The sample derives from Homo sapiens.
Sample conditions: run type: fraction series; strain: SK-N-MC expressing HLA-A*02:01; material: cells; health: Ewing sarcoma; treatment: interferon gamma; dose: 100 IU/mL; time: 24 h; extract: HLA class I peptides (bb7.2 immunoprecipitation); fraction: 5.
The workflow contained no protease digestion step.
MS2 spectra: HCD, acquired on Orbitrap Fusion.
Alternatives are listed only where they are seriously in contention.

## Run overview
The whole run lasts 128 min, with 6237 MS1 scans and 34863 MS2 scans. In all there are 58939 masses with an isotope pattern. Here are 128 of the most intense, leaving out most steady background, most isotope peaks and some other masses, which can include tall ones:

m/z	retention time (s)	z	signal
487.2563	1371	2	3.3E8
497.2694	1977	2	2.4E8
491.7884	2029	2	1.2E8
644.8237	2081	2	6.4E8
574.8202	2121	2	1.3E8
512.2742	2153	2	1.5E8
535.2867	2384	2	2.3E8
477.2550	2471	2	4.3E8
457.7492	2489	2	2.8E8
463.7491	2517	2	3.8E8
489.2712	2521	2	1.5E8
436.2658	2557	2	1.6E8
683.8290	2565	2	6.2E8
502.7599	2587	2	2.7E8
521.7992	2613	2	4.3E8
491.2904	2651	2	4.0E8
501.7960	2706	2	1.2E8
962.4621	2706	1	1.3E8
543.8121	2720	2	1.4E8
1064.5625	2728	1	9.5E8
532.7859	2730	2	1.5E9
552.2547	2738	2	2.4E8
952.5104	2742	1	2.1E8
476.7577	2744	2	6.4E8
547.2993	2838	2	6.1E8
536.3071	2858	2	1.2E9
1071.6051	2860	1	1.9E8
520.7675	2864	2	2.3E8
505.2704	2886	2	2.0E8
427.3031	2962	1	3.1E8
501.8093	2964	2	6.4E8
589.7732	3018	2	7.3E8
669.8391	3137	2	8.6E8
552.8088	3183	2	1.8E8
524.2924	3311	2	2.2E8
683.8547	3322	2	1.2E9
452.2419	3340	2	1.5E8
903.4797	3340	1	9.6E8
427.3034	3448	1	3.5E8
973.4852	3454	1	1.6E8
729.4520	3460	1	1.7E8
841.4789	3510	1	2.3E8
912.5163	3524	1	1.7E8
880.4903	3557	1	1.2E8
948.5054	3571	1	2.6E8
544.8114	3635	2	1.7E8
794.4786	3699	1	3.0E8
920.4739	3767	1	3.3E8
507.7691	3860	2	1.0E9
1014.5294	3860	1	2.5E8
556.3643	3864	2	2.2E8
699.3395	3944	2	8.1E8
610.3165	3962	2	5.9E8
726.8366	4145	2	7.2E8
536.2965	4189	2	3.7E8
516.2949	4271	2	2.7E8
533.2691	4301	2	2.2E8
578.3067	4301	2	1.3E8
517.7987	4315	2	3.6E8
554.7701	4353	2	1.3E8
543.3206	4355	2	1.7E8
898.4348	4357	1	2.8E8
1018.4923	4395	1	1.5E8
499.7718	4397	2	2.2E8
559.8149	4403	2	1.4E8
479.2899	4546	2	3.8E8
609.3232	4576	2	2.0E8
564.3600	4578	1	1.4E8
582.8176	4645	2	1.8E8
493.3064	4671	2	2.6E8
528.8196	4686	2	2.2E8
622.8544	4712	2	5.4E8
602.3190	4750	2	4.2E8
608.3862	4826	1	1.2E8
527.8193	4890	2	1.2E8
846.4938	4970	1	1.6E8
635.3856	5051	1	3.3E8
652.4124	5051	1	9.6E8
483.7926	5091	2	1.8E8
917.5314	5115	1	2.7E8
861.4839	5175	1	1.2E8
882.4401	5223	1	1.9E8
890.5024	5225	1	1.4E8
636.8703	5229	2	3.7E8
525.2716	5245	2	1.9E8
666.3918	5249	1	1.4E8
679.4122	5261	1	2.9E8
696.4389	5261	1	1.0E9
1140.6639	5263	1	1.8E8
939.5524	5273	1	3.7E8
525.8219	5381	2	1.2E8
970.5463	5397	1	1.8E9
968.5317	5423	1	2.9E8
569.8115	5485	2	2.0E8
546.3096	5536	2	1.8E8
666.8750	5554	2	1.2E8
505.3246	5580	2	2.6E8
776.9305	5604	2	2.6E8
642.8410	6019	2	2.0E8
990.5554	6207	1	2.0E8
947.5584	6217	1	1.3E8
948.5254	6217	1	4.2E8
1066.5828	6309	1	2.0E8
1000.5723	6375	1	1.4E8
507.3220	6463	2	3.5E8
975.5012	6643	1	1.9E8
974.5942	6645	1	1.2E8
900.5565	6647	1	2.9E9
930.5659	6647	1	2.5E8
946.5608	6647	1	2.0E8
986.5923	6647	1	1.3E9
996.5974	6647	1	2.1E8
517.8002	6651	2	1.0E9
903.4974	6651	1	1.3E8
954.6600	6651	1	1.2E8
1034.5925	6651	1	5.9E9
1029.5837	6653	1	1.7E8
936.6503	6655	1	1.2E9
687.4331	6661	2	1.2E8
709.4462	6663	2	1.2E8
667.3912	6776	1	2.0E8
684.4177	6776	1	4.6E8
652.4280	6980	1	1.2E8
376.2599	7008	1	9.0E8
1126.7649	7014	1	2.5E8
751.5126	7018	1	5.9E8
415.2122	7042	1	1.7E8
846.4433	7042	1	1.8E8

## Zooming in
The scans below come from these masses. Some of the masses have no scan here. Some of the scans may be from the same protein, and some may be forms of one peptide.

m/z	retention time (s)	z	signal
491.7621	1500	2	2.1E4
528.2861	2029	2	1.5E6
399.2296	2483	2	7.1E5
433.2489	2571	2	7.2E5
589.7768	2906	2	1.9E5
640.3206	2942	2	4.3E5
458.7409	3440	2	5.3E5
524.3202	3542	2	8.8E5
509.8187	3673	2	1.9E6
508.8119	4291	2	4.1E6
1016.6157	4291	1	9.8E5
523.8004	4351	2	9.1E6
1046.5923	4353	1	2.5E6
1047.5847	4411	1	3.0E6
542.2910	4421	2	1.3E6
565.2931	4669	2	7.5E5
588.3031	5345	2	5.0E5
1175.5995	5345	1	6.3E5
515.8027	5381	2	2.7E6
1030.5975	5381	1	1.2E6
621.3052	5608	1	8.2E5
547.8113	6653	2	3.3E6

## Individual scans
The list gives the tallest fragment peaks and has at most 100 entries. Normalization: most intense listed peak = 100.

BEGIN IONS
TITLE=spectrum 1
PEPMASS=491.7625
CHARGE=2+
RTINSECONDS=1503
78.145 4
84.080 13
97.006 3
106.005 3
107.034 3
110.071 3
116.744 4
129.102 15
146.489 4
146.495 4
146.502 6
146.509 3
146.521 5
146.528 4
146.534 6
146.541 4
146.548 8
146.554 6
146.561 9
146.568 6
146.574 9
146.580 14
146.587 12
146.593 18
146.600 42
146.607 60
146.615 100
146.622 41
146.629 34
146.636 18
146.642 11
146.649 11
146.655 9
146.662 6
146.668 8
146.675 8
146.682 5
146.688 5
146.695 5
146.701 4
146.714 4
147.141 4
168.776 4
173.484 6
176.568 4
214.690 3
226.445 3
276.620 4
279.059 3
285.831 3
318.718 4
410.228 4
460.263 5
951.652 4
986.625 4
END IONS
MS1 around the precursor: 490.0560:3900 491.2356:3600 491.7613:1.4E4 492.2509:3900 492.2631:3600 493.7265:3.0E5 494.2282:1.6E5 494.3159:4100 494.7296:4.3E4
Marked peaks: no ion series assigned
Sequence: no confident match

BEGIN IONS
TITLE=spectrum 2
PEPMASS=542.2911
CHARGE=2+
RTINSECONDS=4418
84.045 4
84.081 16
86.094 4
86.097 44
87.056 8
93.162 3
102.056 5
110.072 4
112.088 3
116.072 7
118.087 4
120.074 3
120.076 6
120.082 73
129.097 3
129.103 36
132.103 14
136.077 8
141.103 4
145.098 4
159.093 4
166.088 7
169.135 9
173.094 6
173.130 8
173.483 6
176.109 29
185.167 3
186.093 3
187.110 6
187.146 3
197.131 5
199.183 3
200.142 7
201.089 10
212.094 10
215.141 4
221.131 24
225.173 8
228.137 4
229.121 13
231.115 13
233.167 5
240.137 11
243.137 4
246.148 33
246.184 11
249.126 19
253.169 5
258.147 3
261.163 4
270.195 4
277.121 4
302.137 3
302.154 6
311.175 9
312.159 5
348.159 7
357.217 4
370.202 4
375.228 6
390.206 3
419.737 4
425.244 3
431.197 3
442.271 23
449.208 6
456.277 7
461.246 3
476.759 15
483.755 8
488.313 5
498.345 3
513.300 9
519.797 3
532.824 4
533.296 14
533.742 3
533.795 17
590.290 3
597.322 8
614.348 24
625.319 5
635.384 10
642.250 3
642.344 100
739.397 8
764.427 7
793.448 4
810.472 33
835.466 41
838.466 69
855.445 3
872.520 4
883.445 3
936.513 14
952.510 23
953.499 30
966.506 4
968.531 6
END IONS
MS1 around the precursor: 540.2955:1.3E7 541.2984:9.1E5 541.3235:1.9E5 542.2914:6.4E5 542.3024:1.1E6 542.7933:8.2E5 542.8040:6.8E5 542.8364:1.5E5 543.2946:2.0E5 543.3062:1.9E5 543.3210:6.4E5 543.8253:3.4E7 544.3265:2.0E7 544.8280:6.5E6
Marked peaks:
118.087: y1 +V
246.184: y2 +K
375.228: y3 +E
488.313: y4 +L
635.384: y5 +F
764.427: y6 +E
835.466: y7 +A
936.513: y8 +T
249.126: b2 +FT
449.208: b4 +AE
966.506: b8
483.755: b8²⁺
357.217: y3-H2O
231.115: b2-H2O
302.154: b3-H2O
431.197: b4-H2O
221.131: a2
533.296: parent-H2O²⁺
302.137: int(TAE)
348.159: int(AEF)
390.206: int(EFL)
461.246: int(AEFL)
84.045: E-H2O immonium
84.081: K-NH3 immonium
86.097: L/I immonium
102.056: E immonium
120.082: F immonium
533.795: parent-H2O²⁺ iso1
Sequence: FTAEFLEKV, probability 99%
Probable second peptide in the scan: RLWGEPVNL/2 at m/z 542.30, with y1 132.103, y2 246.148, b2 270.195, y4 442.271, b3 456.277, b4 513.300, b5 642.344, b6 739.397, b7 838.466, b8 952.510

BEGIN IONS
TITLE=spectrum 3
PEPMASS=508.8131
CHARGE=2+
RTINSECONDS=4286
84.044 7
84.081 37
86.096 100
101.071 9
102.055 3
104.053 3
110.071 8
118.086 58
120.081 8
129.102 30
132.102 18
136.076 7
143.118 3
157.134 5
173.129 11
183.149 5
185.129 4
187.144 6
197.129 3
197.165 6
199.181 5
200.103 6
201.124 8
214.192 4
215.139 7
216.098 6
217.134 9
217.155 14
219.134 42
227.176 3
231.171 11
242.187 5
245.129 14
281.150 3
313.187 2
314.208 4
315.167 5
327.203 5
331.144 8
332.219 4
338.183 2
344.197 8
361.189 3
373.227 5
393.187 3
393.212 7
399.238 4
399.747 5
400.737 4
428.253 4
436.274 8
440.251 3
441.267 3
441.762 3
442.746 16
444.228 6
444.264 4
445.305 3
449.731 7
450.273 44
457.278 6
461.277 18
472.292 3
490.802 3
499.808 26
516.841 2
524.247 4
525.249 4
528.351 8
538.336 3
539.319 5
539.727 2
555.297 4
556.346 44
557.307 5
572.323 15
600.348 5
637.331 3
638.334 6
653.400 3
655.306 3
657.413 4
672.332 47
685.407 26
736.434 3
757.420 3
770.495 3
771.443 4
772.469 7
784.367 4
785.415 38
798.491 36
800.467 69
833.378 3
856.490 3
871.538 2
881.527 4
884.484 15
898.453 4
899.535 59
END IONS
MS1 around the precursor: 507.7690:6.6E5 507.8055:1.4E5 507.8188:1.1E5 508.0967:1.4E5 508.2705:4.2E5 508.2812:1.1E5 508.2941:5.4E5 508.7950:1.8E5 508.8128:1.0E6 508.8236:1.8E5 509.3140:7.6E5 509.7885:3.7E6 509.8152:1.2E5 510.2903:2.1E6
Marked peaks:
118.086: y1 +V
219.134: y2 +T
332.219: y3 +L
445.305: y4 +I
242.187: b2 +KI
373.227: b3 +M
444.264: b4 +A
572.323: b5 +Q
685.407: b6 +I
798.491: b7 +L
399.747: b7²⁺
899.535: b8 +T
450.273: b8²⁺
201.124: y2-H2O
314.208: y3-H2O
555.297: b5-NH3
881.527: b8-H2O
441.267: b8-H2O²⁺
441.762: b8-NH3²⁺
214.192: a2
657.413: a6
770.495: a7
499.808: parent-H2O²⁺
187.144: int(LT-CO)
197.129: int(LT-H2O)
199.181: int(IL-CO)
200.103: int(AQ)
215.139: int(LT)
227.176: int(IL)
313.187: int(AQI)
331.144: int(MAQ)
444.228: int(IMAQ)
84.044: Q-NH3 immonium
84.081: K-NH3 immonium
86.096: L/I immonium
101.071: Q immonium
104.053: M immonium
Sequence: KIMAQILTV, probability 99%
Probable second peptide in the scan: SLHDAIM(ox)IV/2 at m/z 507.77, with y2 231.171, b3 338.183, b5 524.247, b6 637.331, b7 784.367

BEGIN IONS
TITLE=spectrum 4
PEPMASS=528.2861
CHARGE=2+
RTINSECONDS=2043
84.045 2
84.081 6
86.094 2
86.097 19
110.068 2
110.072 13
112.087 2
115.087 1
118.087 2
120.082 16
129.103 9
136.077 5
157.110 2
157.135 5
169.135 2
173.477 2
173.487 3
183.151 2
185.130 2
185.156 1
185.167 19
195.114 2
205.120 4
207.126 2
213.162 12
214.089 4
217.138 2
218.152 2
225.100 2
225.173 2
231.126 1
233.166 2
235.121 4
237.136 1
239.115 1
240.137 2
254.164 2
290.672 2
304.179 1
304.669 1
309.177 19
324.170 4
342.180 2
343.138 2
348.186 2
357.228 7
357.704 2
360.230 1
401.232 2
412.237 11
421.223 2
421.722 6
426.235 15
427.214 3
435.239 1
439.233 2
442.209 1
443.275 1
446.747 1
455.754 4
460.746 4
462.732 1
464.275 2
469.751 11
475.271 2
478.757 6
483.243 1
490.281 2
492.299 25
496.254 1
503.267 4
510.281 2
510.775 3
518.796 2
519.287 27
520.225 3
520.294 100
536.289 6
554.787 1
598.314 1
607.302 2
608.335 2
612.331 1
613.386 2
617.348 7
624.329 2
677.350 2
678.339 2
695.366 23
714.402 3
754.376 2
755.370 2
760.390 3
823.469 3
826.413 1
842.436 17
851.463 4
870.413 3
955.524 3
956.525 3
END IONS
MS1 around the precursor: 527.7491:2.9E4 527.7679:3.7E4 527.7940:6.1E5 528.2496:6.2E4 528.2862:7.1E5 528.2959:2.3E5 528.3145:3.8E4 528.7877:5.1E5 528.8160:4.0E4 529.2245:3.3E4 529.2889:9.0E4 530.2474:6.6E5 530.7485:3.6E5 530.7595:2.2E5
Marked peaks:
118.087: y1 +V
205.120: y2 +S
342.180: y3 +H
439.233: y4 +P
536.289: y5 +P
357.228: b3 +RLS
520.294: b4 +Y
617.348: b5 +P
309.177: b5²⁺
714.402: b6 +P
357.704: b6²⁺
851.463: b7 +H
426.235: b7²⁺
469.751: b8²⁺ +S
324.170: y3-H2O
421.223: y4-H2O
503.267: b4-NH3
460.746: b8-H2O²⁺
492.299: a4
823.469: a7
519.287: parent-H2O²⁺
195.114: int(PP)
207.126: int(PH-CO)
225.100: int(HS)
235.121: int(PH)
86.097: L/I immonium
110.072: H immonium
112.087: R-NH3 immonium
136.077: Y immonium
Sequence: RLSYPPHSV, probability 99%
Probable second peptide in the scan: VLFPRHTNA/2 at m/z 527.79, with b2 213.162, b3 360.230, y4 442.209, y5 598.314, b5 613.386, y6 695.366, y7 842.436, y8 955.524

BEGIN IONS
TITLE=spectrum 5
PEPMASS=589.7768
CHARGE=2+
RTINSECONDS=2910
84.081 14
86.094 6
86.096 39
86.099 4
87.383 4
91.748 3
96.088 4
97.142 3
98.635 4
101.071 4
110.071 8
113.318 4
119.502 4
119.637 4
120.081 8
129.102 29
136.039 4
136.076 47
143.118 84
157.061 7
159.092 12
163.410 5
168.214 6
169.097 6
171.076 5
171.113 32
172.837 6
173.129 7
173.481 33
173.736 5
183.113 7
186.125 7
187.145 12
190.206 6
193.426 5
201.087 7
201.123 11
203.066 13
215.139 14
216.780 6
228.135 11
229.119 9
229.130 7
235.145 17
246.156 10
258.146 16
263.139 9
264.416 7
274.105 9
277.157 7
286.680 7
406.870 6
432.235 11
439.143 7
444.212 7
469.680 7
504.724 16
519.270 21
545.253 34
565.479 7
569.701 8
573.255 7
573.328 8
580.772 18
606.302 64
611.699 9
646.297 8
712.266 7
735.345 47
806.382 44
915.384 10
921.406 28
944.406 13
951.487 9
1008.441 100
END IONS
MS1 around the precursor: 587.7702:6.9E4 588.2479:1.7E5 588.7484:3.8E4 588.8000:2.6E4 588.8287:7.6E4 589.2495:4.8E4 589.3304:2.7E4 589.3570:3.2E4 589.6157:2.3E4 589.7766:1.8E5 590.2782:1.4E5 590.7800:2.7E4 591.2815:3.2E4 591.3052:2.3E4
Marked peaks: no ion series assigned
Sequence: no peptide assigned

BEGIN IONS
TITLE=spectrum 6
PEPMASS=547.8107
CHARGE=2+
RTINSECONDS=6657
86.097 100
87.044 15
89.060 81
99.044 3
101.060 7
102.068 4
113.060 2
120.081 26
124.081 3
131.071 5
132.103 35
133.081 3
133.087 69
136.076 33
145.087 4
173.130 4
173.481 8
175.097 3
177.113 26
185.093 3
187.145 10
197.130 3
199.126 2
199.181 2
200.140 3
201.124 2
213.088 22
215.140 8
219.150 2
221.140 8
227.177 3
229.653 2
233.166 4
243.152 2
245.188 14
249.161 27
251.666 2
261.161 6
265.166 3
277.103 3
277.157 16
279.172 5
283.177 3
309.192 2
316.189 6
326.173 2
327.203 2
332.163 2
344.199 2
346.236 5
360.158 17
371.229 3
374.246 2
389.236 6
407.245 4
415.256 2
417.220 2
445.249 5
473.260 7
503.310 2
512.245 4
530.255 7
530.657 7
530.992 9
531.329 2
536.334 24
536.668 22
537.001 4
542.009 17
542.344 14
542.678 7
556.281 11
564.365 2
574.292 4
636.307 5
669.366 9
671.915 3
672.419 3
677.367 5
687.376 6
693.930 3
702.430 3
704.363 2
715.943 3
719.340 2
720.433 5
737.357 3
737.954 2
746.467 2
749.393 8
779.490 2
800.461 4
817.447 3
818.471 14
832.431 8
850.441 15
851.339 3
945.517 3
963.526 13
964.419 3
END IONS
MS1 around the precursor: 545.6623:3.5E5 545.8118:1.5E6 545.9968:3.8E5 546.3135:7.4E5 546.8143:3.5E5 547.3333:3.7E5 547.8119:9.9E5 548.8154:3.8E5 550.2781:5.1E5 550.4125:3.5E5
Marked peaks:
132.103: y1 +L
245.188: y2 +L
346.236: y3 +T
818.471: y7
277.157: b2 +YI
636.307: b5 +PDF
749.393: b6 +L
850.441: b7 +T
963.526: b8 +L
227.177: y2-H2O
800.461: y7-H2O
832.431: b7-H2O
945.517: b8-H2O
249.161: a2
326.173: int(IPD)
360.158: int(PDF)
574.292: int(PDFLT)
687.376: int(PDFLTL)
86.097: L/I immonium
120.081: F immonium
136.076: Y immonium
Sequence: YIPDFLTLL, probability 99%

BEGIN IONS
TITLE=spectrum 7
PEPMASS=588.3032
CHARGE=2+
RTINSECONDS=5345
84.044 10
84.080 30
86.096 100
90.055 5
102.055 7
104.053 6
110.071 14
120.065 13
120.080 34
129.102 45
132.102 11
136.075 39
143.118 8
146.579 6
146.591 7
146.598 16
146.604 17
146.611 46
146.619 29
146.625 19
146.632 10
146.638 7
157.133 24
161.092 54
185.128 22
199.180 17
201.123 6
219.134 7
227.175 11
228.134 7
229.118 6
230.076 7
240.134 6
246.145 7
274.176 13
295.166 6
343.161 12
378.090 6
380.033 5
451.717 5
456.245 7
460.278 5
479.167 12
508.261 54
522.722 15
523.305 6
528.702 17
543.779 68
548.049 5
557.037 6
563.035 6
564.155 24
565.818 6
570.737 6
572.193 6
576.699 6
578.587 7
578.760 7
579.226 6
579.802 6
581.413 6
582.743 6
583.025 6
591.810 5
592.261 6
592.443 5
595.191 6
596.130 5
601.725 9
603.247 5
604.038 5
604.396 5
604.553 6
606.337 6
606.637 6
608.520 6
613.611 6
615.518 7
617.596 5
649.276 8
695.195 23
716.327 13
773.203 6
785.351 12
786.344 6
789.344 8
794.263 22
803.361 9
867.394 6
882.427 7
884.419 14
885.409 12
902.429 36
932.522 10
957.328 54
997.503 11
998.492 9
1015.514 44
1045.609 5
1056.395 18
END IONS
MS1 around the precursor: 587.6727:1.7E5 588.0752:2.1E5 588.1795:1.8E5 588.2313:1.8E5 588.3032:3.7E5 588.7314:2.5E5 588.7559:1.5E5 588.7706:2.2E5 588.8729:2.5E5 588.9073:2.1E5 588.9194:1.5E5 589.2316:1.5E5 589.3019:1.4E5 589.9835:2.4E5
Marked peaks:
90.055: y1 +A
161.092: y2 +A
274.176: y3 +L
460.278: y5 +SV
227.175: b2 +IL
456.245: b4 +ND
716.327: b6 +ME
803.361: b7 +S
902.429: b8 +V
1015.514: b9 +L
785.351: b7-H2O
884.419: b8-H2O
885.409: b8-NH3
997.503: b9-H2O
998.492: b9-NH3
199.180: a2
343.161: int(LND)
84.044: E-H2O immonium
86.096: L/I immonium
102.055: E immonium
104.053: M immonium
Sequence: ILNDMESVLAA, probability 99%

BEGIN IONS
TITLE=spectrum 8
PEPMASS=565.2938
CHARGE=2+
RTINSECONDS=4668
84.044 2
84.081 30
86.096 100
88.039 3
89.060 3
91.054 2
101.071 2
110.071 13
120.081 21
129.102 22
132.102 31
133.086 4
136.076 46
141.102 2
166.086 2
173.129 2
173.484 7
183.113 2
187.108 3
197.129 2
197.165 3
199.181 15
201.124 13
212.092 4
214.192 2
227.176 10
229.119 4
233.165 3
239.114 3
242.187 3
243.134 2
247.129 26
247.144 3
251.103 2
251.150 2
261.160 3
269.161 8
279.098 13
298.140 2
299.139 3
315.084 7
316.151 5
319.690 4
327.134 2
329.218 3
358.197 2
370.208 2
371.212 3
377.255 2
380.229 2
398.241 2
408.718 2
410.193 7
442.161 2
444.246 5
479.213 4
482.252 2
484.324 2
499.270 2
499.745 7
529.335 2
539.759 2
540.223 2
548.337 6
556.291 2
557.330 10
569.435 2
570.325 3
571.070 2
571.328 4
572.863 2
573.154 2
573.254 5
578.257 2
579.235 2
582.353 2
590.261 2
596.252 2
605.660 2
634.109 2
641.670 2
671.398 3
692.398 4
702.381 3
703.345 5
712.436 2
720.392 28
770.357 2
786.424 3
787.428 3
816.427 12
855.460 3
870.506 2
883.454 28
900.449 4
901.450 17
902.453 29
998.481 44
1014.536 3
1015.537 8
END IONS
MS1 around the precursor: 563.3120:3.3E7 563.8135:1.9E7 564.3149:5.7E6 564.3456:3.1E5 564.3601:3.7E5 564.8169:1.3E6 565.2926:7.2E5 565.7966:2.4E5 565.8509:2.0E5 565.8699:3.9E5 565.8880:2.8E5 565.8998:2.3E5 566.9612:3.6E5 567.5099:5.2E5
Marked peaks:
132.102: y1 +I
247.129: y2 +D
410.193: y3 +Y
573.254: y4 +Y
242.187: b2 +KL
329.218: b3 +S
444.246: b4 +D
557.330: b5 +L
720.392: b6 +Y
883.454: b7 +Y
998.481: b8 +D
499.745: b8²⁺
229.119: y2-H2O
702.381: b6-H2O
214.192: a2
529.335: a5
692.398: a6
855.460: a7
556.291: parent-H2O²⁺
173.129: int(LS-CO)
183.113: int(LS-H2O)
201.124: int(LS)
251.103: int(YD-CO)
279.098: int(YD)
298.140: int(LSD-H2O)
299.139: int(YY-CO)
316.151: int(LSD)
327.134: int(YY)
442.161: int(YYD)
479.213: int(SDLY)
84.081: K-NH3 immonium
86.096: L/I immonium
88.039: D immonium
136.076: Y immonium
Sequence: KLSDLYYDI, probability 99%

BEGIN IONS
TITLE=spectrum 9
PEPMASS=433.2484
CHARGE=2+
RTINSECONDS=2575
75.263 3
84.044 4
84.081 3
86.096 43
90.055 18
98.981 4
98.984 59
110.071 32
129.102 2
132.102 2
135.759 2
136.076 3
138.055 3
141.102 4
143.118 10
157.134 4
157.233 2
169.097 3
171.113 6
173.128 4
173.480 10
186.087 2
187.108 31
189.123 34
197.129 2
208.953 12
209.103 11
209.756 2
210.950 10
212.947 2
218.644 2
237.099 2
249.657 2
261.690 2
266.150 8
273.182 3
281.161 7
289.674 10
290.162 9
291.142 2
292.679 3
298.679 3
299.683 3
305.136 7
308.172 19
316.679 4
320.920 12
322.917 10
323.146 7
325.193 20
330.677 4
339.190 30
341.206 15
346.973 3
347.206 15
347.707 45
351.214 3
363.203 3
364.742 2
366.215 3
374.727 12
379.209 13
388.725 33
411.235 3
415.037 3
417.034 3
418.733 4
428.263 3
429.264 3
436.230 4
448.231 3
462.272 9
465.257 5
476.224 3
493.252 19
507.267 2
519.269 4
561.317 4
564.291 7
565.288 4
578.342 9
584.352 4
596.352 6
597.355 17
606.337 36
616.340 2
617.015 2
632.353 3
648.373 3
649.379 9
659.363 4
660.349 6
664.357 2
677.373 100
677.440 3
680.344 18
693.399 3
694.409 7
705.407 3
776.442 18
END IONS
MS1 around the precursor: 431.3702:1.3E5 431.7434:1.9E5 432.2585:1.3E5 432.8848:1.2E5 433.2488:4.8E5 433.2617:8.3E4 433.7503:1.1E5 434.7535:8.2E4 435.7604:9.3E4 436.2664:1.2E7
Marked peaks:
90.055: y1 +A
189.123: y2 +V
171.113: b2 +GL
308.172: b3 +H
379.209: b4 +A
493.252: b5 +N
606.337: b6 +I
677.373: b7 +A
339.190: b7²⁺
776.442: b8 +V
388.725: b8²⁺
290.162: b3-H2O
476.224: b5-NH3
659.363: b7-H2O
660.349: b7-NH3
330.677: b7-NH3²⁺
143.118: a2
351.214: a4
465.257: a5
578.342: a6
649.379: a7
186.087: int(AN)
209.103: int(HA)
323.146: int(HAN)
436.230: int(LHAN)
86.096: L/I immonium
110.071: H immonium
Sequence: GLHANIAVA, probability 99%

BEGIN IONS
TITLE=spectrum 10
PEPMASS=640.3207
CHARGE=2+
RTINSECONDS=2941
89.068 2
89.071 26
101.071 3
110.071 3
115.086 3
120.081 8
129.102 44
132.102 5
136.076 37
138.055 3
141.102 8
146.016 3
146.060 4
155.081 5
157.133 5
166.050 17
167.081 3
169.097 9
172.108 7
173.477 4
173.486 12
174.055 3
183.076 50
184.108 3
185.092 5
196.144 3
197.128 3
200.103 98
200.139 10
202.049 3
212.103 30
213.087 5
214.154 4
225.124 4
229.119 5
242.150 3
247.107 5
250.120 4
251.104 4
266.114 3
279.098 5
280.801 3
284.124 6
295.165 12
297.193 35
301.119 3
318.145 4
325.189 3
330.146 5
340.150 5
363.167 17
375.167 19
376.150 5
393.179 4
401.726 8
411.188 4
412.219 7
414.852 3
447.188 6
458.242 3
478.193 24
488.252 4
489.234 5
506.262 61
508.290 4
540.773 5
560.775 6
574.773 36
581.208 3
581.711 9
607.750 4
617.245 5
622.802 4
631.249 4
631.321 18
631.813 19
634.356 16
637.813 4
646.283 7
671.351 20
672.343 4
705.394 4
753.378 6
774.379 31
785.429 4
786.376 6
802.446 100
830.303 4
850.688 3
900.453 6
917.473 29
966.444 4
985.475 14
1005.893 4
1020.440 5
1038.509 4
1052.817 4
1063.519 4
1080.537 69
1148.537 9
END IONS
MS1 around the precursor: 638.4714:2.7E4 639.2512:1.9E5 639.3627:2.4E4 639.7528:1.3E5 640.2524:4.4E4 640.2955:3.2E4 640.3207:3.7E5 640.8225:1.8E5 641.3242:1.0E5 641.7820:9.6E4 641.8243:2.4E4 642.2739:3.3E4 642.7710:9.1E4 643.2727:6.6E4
Marked peaks:
132.102: y1 +I
295.165: y2 +Y
506.262: y4 +PN
634.356: y5 +K
705.394: y6 +A
802.446: y7 +P
401.726: y7²⁺
917.473: y8 +D
1080.537: y9 +Y
540.773: y9²⁺
200.103: b2 +AQ
363.167: b3 +Y
478.193: b4 +D
646.283: b6 +PA
774.379: b7 +K
985.475: b9 +PN
1148.537: b10 +Y
574.773: b10²⁺
488.252: y4-H2O
489.234: y4-NH3
900.453: y8-NH3
1063.519: y9-NH3
183.076: b2-NH3
172.108: a2
631.321: parent-H2O²⁺
631.813: parent-NH3²⁺
141.102: int(PA-CO)
169.097: int(PA)
184.108: int(PN-CO)
185.092: int(DP-CO)
200.139: int(AK)
212.103: int(PN)
213.087: int(DP)
251.104: int(YD-CO)
279.098: int(YD)
284.124: int(DPA)
297.193: int(PAK)
375.167: int(PNY)
376.150: int(YDP)
412.219: int(DPAK)
447.188: int(YDPA)
508.290: int(PAKPN)
671.351: int(PAKPNY)
101.071: Q immonium
136.076: Y immonium
Sequence: AQYDPAKPNYI, probability 99%

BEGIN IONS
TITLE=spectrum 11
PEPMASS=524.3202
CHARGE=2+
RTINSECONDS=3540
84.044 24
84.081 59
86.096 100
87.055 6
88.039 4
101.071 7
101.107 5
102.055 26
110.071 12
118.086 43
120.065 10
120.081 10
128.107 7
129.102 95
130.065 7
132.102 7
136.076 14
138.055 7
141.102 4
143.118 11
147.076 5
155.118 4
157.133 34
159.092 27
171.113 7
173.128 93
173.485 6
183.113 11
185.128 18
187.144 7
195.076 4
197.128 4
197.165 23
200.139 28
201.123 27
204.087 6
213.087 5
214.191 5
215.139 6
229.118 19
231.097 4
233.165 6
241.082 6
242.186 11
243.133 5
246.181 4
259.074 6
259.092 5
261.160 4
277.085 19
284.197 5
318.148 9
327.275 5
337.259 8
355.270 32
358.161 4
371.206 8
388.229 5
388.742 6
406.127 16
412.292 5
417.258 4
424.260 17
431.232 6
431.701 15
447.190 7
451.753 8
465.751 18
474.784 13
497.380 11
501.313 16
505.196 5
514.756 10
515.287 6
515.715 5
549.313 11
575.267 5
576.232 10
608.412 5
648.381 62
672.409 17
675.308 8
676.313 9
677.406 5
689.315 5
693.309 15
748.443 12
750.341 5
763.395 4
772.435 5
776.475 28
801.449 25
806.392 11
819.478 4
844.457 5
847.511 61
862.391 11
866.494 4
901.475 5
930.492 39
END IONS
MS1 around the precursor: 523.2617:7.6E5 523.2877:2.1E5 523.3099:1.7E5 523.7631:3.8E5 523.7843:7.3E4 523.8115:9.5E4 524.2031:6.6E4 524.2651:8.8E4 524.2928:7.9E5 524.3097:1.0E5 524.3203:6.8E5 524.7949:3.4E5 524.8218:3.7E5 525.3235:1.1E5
Marked peaks:
118.086: y1 +V
388.229: y3 +RN
501.313: y4 +L
648.381: y5 +F
776.475: y6 +K
388.742: y6²⁺
847.511: y7 +A
424.260: y7²⁺
201.123: b2 +SI
371.206: y3-NH3
183.113: b2-H2O
173.128: a2
417.258: int(FLR)
84.081: K-NH3 immonium
86.096: L/I immonium
87.055: N immonium
101.107: K immonium
120.081: F immonium
Sequence: SIAKFLRNV, probability 99%
Probable second peptide in the scan: KIIGIM(ox)EEV/2 at m/z 524.29, with b2 242.186, b3 355.270, b4 412.292, b6 672.409, y6 693.309, b7 801.449, y7 806.392, b8 930.492

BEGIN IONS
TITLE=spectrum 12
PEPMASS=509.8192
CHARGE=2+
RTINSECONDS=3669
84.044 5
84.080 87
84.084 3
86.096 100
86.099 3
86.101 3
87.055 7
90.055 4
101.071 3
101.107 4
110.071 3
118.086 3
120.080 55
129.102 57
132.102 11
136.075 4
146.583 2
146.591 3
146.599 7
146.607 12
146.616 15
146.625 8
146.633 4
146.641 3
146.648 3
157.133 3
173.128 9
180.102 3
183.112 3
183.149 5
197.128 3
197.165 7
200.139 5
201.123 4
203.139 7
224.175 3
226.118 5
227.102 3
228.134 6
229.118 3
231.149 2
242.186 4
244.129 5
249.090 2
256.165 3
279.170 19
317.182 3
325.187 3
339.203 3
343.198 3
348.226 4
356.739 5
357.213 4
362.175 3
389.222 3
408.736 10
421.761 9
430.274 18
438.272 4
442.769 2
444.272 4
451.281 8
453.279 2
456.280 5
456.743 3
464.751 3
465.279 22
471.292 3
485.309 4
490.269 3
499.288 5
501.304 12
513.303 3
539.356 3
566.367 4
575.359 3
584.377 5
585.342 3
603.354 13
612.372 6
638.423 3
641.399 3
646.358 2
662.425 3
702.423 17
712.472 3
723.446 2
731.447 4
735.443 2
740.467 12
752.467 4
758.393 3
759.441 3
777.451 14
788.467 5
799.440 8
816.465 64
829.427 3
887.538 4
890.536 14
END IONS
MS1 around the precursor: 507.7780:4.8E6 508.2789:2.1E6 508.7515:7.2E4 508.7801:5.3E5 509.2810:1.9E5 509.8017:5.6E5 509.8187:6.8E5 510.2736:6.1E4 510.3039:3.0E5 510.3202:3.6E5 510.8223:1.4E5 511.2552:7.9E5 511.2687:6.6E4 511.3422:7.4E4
Marked peaks:
132.102: y1 +L
279.170: y2 +F
662.425: y6
777.451: y7 +D
890.536: y8 +L
242.186: b2 +KL
357.213: b3 +D
485.309: b4 +K
584.377: b5 +V
641.399: b6 +G
740.467: b7 +V
887.538: b8 +F
444.272: b8²⁺
759.441: y7-H2O
224.175: b2-H2O
339.203: b3-H2O
566.367: b5-H2O
723.446: b7-NH3
101.107: a1
712.472: a7
501.304: parent-NH3²⁺
256.165: int(VGV)
343.198: int(DKV)
456.280: int(LDKV)
84.080: K-NH3 immonium
86.096: L/I immonium
120.080: F immonium
Sequence: KLDKVGVFL, probability 99%

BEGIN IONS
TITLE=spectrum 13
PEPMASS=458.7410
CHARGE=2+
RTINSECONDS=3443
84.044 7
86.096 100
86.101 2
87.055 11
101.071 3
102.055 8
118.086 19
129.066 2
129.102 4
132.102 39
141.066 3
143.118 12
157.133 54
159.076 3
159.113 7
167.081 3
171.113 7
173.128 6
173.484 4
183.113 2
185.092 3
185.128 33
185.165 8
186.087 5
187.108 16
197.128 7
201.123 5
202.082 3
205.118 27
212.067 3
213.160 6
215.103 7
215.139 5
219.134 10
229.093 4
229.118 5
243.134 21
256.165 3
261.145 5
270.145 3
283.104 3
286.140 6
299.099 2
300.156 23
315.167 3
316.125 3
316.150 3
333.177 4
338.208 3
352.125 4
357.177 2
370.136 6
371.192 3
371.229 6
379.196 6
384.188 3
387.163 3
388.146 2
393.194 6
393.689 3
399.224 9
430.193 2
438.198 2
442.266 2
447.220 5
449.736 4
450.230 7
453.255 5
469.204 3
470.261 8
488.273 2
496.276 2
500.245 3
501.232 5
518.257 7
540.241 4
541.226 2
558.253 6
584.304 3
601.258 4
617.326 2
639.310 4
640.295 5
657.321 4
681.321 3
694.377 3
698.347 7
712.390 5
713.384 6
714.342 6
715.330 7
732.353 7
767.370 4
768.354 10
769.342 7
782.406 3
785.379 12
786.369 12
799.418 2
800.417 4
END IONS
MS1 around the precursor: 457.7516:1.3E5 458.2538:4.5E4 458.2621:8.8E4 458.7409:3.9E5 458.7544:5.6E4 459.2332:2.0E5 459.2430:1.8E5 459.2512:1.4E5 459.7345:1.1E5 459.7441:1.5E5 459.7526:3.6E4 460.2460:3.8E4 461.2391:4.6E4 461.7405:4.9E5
Marked peaks:
132.102: y1 +I
219.134: y2 +S
333.177: y3 +N
447.220: y4 +N
518.257: y5 +A
617.326: y6 +V
732.353: y7 +D
185.128: b2 +AL
300.156: b3 +D
399.224: b4 +V
470.261: b5 +A
584.304: b6 +N
698.347: b7 +N
785.379: b8 +S
201.123: y2-H2O
315.167: y3-H2O
316.150: y3-NH3
430.193: y4-NH3
500.245: y5-H2O
501.232: y5-NH3
714.342: y7-H2O
715.330: y7-NH3
681.321: b7-NH3
767.370: b8-H2O
768.354: b8-NH3
157.133: a2
371.229: a4
442.266: a5
449.736: parent-H2O²⁺
450.230: parent-NH3²⁺
186.087: int(AN)
187.108: int(DV-CO)
202.082: int(NS)
215.103: int(DV)
229.093: int(NN)
229.118: int(LD)
316.125: int(NNS)
387.163: int(ANNS)
86.096: L/I immonium
87.055: N immonium
Sequence: ALDVANNSI, probability 99%
Probable second peptide in the scan: AVDGNTVEL/2 at m/z 459.23, with b2 171.113, y2 261.145, b3 286.140, b6 558.253, b7 657.321, b8 786.369

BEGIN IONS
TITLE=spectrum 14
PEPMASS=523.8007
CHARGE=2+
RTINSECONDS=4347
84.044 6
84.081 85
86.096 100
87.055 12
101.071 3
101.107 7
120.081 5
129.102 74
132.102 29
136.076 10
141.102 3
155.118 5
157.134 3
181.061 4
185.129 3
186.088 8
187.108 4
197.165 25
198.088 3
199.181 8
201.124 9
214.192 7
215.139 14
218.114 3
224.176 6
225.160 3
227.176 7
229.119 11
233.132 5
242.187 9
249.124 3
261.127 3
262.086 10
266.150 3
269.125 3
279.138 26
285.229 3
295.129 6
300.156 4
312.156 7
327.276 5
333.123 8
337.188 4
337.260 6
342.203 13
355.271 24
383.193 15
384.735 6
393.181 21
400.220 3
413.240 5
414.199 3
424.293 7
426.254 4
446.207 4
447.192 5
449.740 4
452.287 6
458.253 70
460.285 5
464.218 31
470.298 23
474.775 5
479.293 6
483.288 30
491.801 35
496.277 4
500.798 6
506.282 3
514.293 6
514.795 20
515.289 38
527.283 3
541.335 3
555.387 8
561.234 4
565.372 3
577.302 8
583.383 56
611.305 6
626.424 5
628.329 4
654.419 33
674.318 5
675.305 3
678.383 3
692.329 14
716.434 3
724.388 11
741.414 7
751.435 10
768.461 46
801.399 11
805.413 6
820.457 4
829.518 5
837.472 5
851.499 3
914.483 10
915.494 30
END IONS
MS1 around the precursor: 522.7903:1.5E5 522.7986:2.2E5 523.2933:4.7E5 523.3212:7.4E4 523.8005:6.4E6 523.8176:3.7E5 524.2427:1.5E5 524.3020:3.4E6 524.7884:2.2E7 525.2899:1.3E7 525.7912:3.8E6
Marked peaks:
132.102: y1 +L
279.138: y2 +M(ox)
393.181: y3 +N
464.218: y4 +A
577.302: y5 +I
692.329: y6 +D
805.413: y7 +L
242.187: b2 +KI
355.271: b3 +L
470.298: b4 +D
583.383: b5 +I
654.419: b6 +A
768.461: b7 +N
384.735: b7²⁺
915.494: b8 +M(ox)
458.253: b8²⁺
215.139: y2-CH4SO
261.127: y2-H2O
400.220: y4-CH4SO
446.207: y4-H2O
447.192: y4-NH3
628.329: y6-CH4SO
674.318: y6-H2O
675.305: y6-NH3
741.414: y7-CH4SO
224.176: b2-H2O
225.160: b2-NH3
337.260: b3-H2O
452.287: b4-H2O
565.372: b5-H2O
751.435: b7-NH3
851.499: b8-CH4SO
449.740: b8-NH3²⁺
101.107: a1
214.192: a2
327.276: a3
555.387: a5
626.424: a6
491.801: parent-CH4SO²⁺
514.795: parent-H2O²⁺
515.289: parent-NH3²⁺
157.134: int(IA-CO)
185.129: int(IA)
186.088: int(AN)
199.181: int(IL-CO)
201.124: int(LD-CO)
227.176: int(IL)
229.119: int(LD)
262.086: int(NM(ox))
300.156: int(DIA)
333.123: int(ANM(ox))
342.203: int(ILD)
413.240: int(LDIA)
414.199: int(DIAN)
84.081: K-NH3 immonium
86.096: L/I immonium
87.055: N immonium
Sequence: KILDIANM(ox)L, probability 99%

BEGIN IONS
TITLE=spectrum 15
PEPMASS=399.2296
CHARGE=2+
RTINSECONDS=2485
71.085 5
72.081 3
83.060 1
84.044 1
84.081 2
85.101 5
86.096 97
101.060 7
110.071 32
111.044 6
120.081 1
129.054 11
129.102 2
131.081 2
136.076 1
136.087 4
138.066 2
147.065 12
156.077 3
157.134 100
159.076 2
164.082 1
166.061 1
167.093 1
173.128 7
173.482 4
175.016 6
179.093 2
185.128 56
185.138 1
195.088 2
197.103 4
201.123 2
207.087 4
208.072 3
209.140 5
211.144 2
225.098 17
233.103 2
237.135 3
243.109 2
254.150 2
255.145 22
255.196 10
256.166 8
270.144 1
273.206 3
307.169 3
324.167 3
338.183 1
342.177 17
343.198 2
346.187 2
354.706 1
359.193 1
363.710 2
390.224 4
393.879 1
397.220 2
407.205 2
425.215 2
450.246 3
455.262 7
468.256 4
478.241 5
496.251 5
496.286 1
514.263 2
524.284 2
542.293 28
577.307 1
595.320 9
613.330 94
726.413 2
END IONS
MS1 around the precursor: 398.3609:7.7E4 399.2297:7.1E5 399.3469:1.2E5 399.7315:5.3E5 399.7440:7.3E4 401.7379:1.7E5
Marked peaks:
255.145: y2 +HV
342.177: y3 +S
455.262: y4 +I
542.293: y5 +S
613.330: y6 +A
307.169: y6²⁺
726.413: y7 +L
363.710: y7²⁺
185.128: b2 +AL
256.166: b3 +A
343.198: b4 +S
237.135: y2-H2O
324.167: y3-H2O
524.284: y5-H2O
595.320: y6-H2O
354.706: y7-H2O²⁺
157.134: a2
390.224: parent-H2O²⁺
131.081: int(AS-CO)
159.076: int(AS)
173.128: int(SI-CO)
197.103: int(SH-CO)
201.123: int(SI)
207.087: int(SH-H2O)
225.098: int(SH)
338.183: int(ISH)
359.193: int(ASIS)
425.215: int(SISH)
72.081: V immonium
86.096: L/I immonium
110.071: H immonium
Sequence: ALASISHV, probability 99%

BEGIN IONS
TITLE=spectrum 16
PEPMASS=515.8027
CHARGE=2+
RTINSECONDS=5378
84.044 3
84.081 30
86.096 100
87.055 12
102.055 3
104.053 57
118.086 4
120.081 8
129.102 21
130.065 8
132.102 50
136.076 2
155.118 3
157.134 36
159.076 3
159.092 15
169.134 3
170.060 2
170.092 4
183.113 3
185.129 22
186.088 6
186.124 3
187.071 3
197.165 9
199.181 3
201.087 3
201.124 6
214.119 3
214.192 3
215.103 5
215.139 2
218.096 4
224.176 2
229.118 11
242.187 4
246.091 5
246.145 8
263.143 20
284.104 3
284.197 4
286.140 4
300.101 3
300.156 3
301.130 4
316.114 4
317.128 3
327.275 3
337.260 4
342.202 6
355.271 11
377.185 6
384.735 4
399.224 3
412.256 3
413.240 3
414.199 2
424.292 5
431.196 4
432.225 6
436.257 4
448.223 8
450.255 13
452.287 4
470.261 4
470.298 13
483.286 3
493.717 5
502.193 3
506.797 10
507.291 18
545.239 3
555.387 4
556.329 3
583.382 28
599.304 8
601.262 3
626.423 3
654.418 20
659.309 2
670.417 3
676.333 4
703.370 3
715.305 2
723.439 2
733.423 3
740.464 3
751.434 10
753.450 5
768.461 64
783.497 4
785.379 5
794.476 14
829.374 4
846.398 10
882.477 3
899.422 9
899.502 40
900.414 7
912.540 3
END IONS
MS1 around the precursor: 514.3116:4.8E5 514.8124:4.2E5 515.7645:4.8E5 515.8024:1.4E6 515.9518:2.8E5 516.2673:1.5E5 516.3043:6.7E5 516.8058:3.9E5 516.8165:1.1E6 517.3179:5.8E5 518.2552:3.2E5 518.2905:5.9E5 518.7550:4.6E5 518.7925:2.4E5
Relative to scan 14, this peptide measures about 16.00 Da lighter. Shared peaks include that scan's b2, b3, b4, b5, b6, b7, b7²⁺ and y1. Moved by the same mass, divided by the ion's charge: that scan's b8 to 899.502, b8²⁺ to 450.255, y2 to 263.143, y3 to 377.185, y4 to 448.223.
Marked peaks:
132.102: y1 +L
263.143: y2 +M
377.185: y3 +N
448.223: y4 +A
676.333: y6 +DI
242.187: b2 +KI
355.271: b3 +L
470.298: b4 +D
583.382: b5 +I
654.418: b6 +A
768.461: b7 +N
384.735: b7²⁺
899.502: b8 +M
450.255: b8²⁺
431.196: y4-NH3
659.309: y6-NH3
224.176: b2-H2O
337.260: b3-H2O
452.287: b4-H2O
751.434: b7-NH3
882.477: b8-NH3
214.192: a2
327.275: a3
555.387: a5
626.423: a6
740.464: a7
506.797: parent-H2O²⁺
507.291: parent-NH3²⁺
157.134: int(IA-CO)
185.129: int(IA)
186.088: int(AN)
201.124: int(LD-CO)
218.096: int(NM-CO)
229.118: int(LD)
246.091: int(NM)
300.156: int(DIA)
317.128: int(ANM)
342.202: int(ILD)
413.240: int(LDIA)
414.199: int(DIAN)
84.081: K-NH3 immonium
86.096: L/I immonium
87.055: N immonium
104.053: M immonium
Sequence: KILDIANML, probability 99%

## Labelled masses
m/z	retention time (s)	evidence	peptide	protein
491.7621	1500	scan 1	unassigned	-
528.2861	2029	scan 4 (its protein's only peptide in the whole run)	RLSYPPHSV	TCF12 (rests on one peptide)
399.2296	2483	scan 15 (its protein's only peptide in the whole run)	ALASISHV	MLH1 (rests on one peptide)
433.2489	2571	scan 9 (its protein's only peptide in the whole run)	GLHANIAVA	AIFM2 (rests on one peptide)
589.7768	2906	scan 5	unassigned	-
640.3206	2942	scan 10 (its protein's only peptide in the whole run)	AQYDPAKPNYI	MTERF3 (rests on one peptide)
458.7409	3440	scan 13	ALDVANNSI	LRRK2
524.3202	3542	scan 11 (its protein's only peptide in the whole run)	SIAKFLRNV	FASTKD1 (rests on one peptide)
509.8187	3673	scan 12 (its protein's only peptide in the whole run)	KLDKVGVFL	TRIM62 (rests on one peptide)
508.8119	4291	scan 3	KIMAQILTV	LRRK2
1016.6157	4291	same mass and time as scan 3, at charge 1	KIMAQILTV	LRRK2
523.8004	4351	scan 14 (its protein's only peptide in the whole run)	KILDIANM(ox)L	GOSR2 (rests on one peptide)
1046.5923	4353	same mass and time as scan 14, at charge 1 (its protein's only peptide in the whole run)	KILDIANM(ox)L	GOSR2 (rests on one peptide)
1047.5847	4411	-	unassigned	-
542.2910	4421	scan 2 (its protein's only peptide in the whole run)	FTAEFLEKV	SHCBP1 (rests on one peptide)
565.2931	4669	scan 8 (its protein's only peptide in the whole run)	KLSDLYYDI	DOCK10 (rests on one peptide)
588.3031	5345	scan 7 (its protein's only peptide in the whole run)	ILNDMESVLAA	YAP1 (rests on one peptide)
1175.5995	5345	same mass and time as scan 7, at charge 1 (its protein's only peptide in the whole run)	ILNDMESVLAA	YAP1 (rests on one peptide)
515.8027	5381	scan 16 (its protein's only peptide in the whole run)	KILDIANML	GOSR2 (rests on one peptide)
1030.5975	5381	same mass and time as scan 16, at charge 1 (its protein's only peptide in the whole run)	KILDIANML	GOSR2 (rests on one peptide)
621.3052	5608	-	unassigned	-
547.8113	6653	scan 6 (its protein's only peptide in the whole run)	YIPDFLTLL	ARMCX5 (rests on one peptide)

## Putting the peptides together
- Scans 3 and 13: 2 peptides of Leucine-rich repeat serine/threonine-protein kinase 2 (LRRK2, Q5S007). These scans cover residues 795-803 and 1605-1613 of its 2527 residues.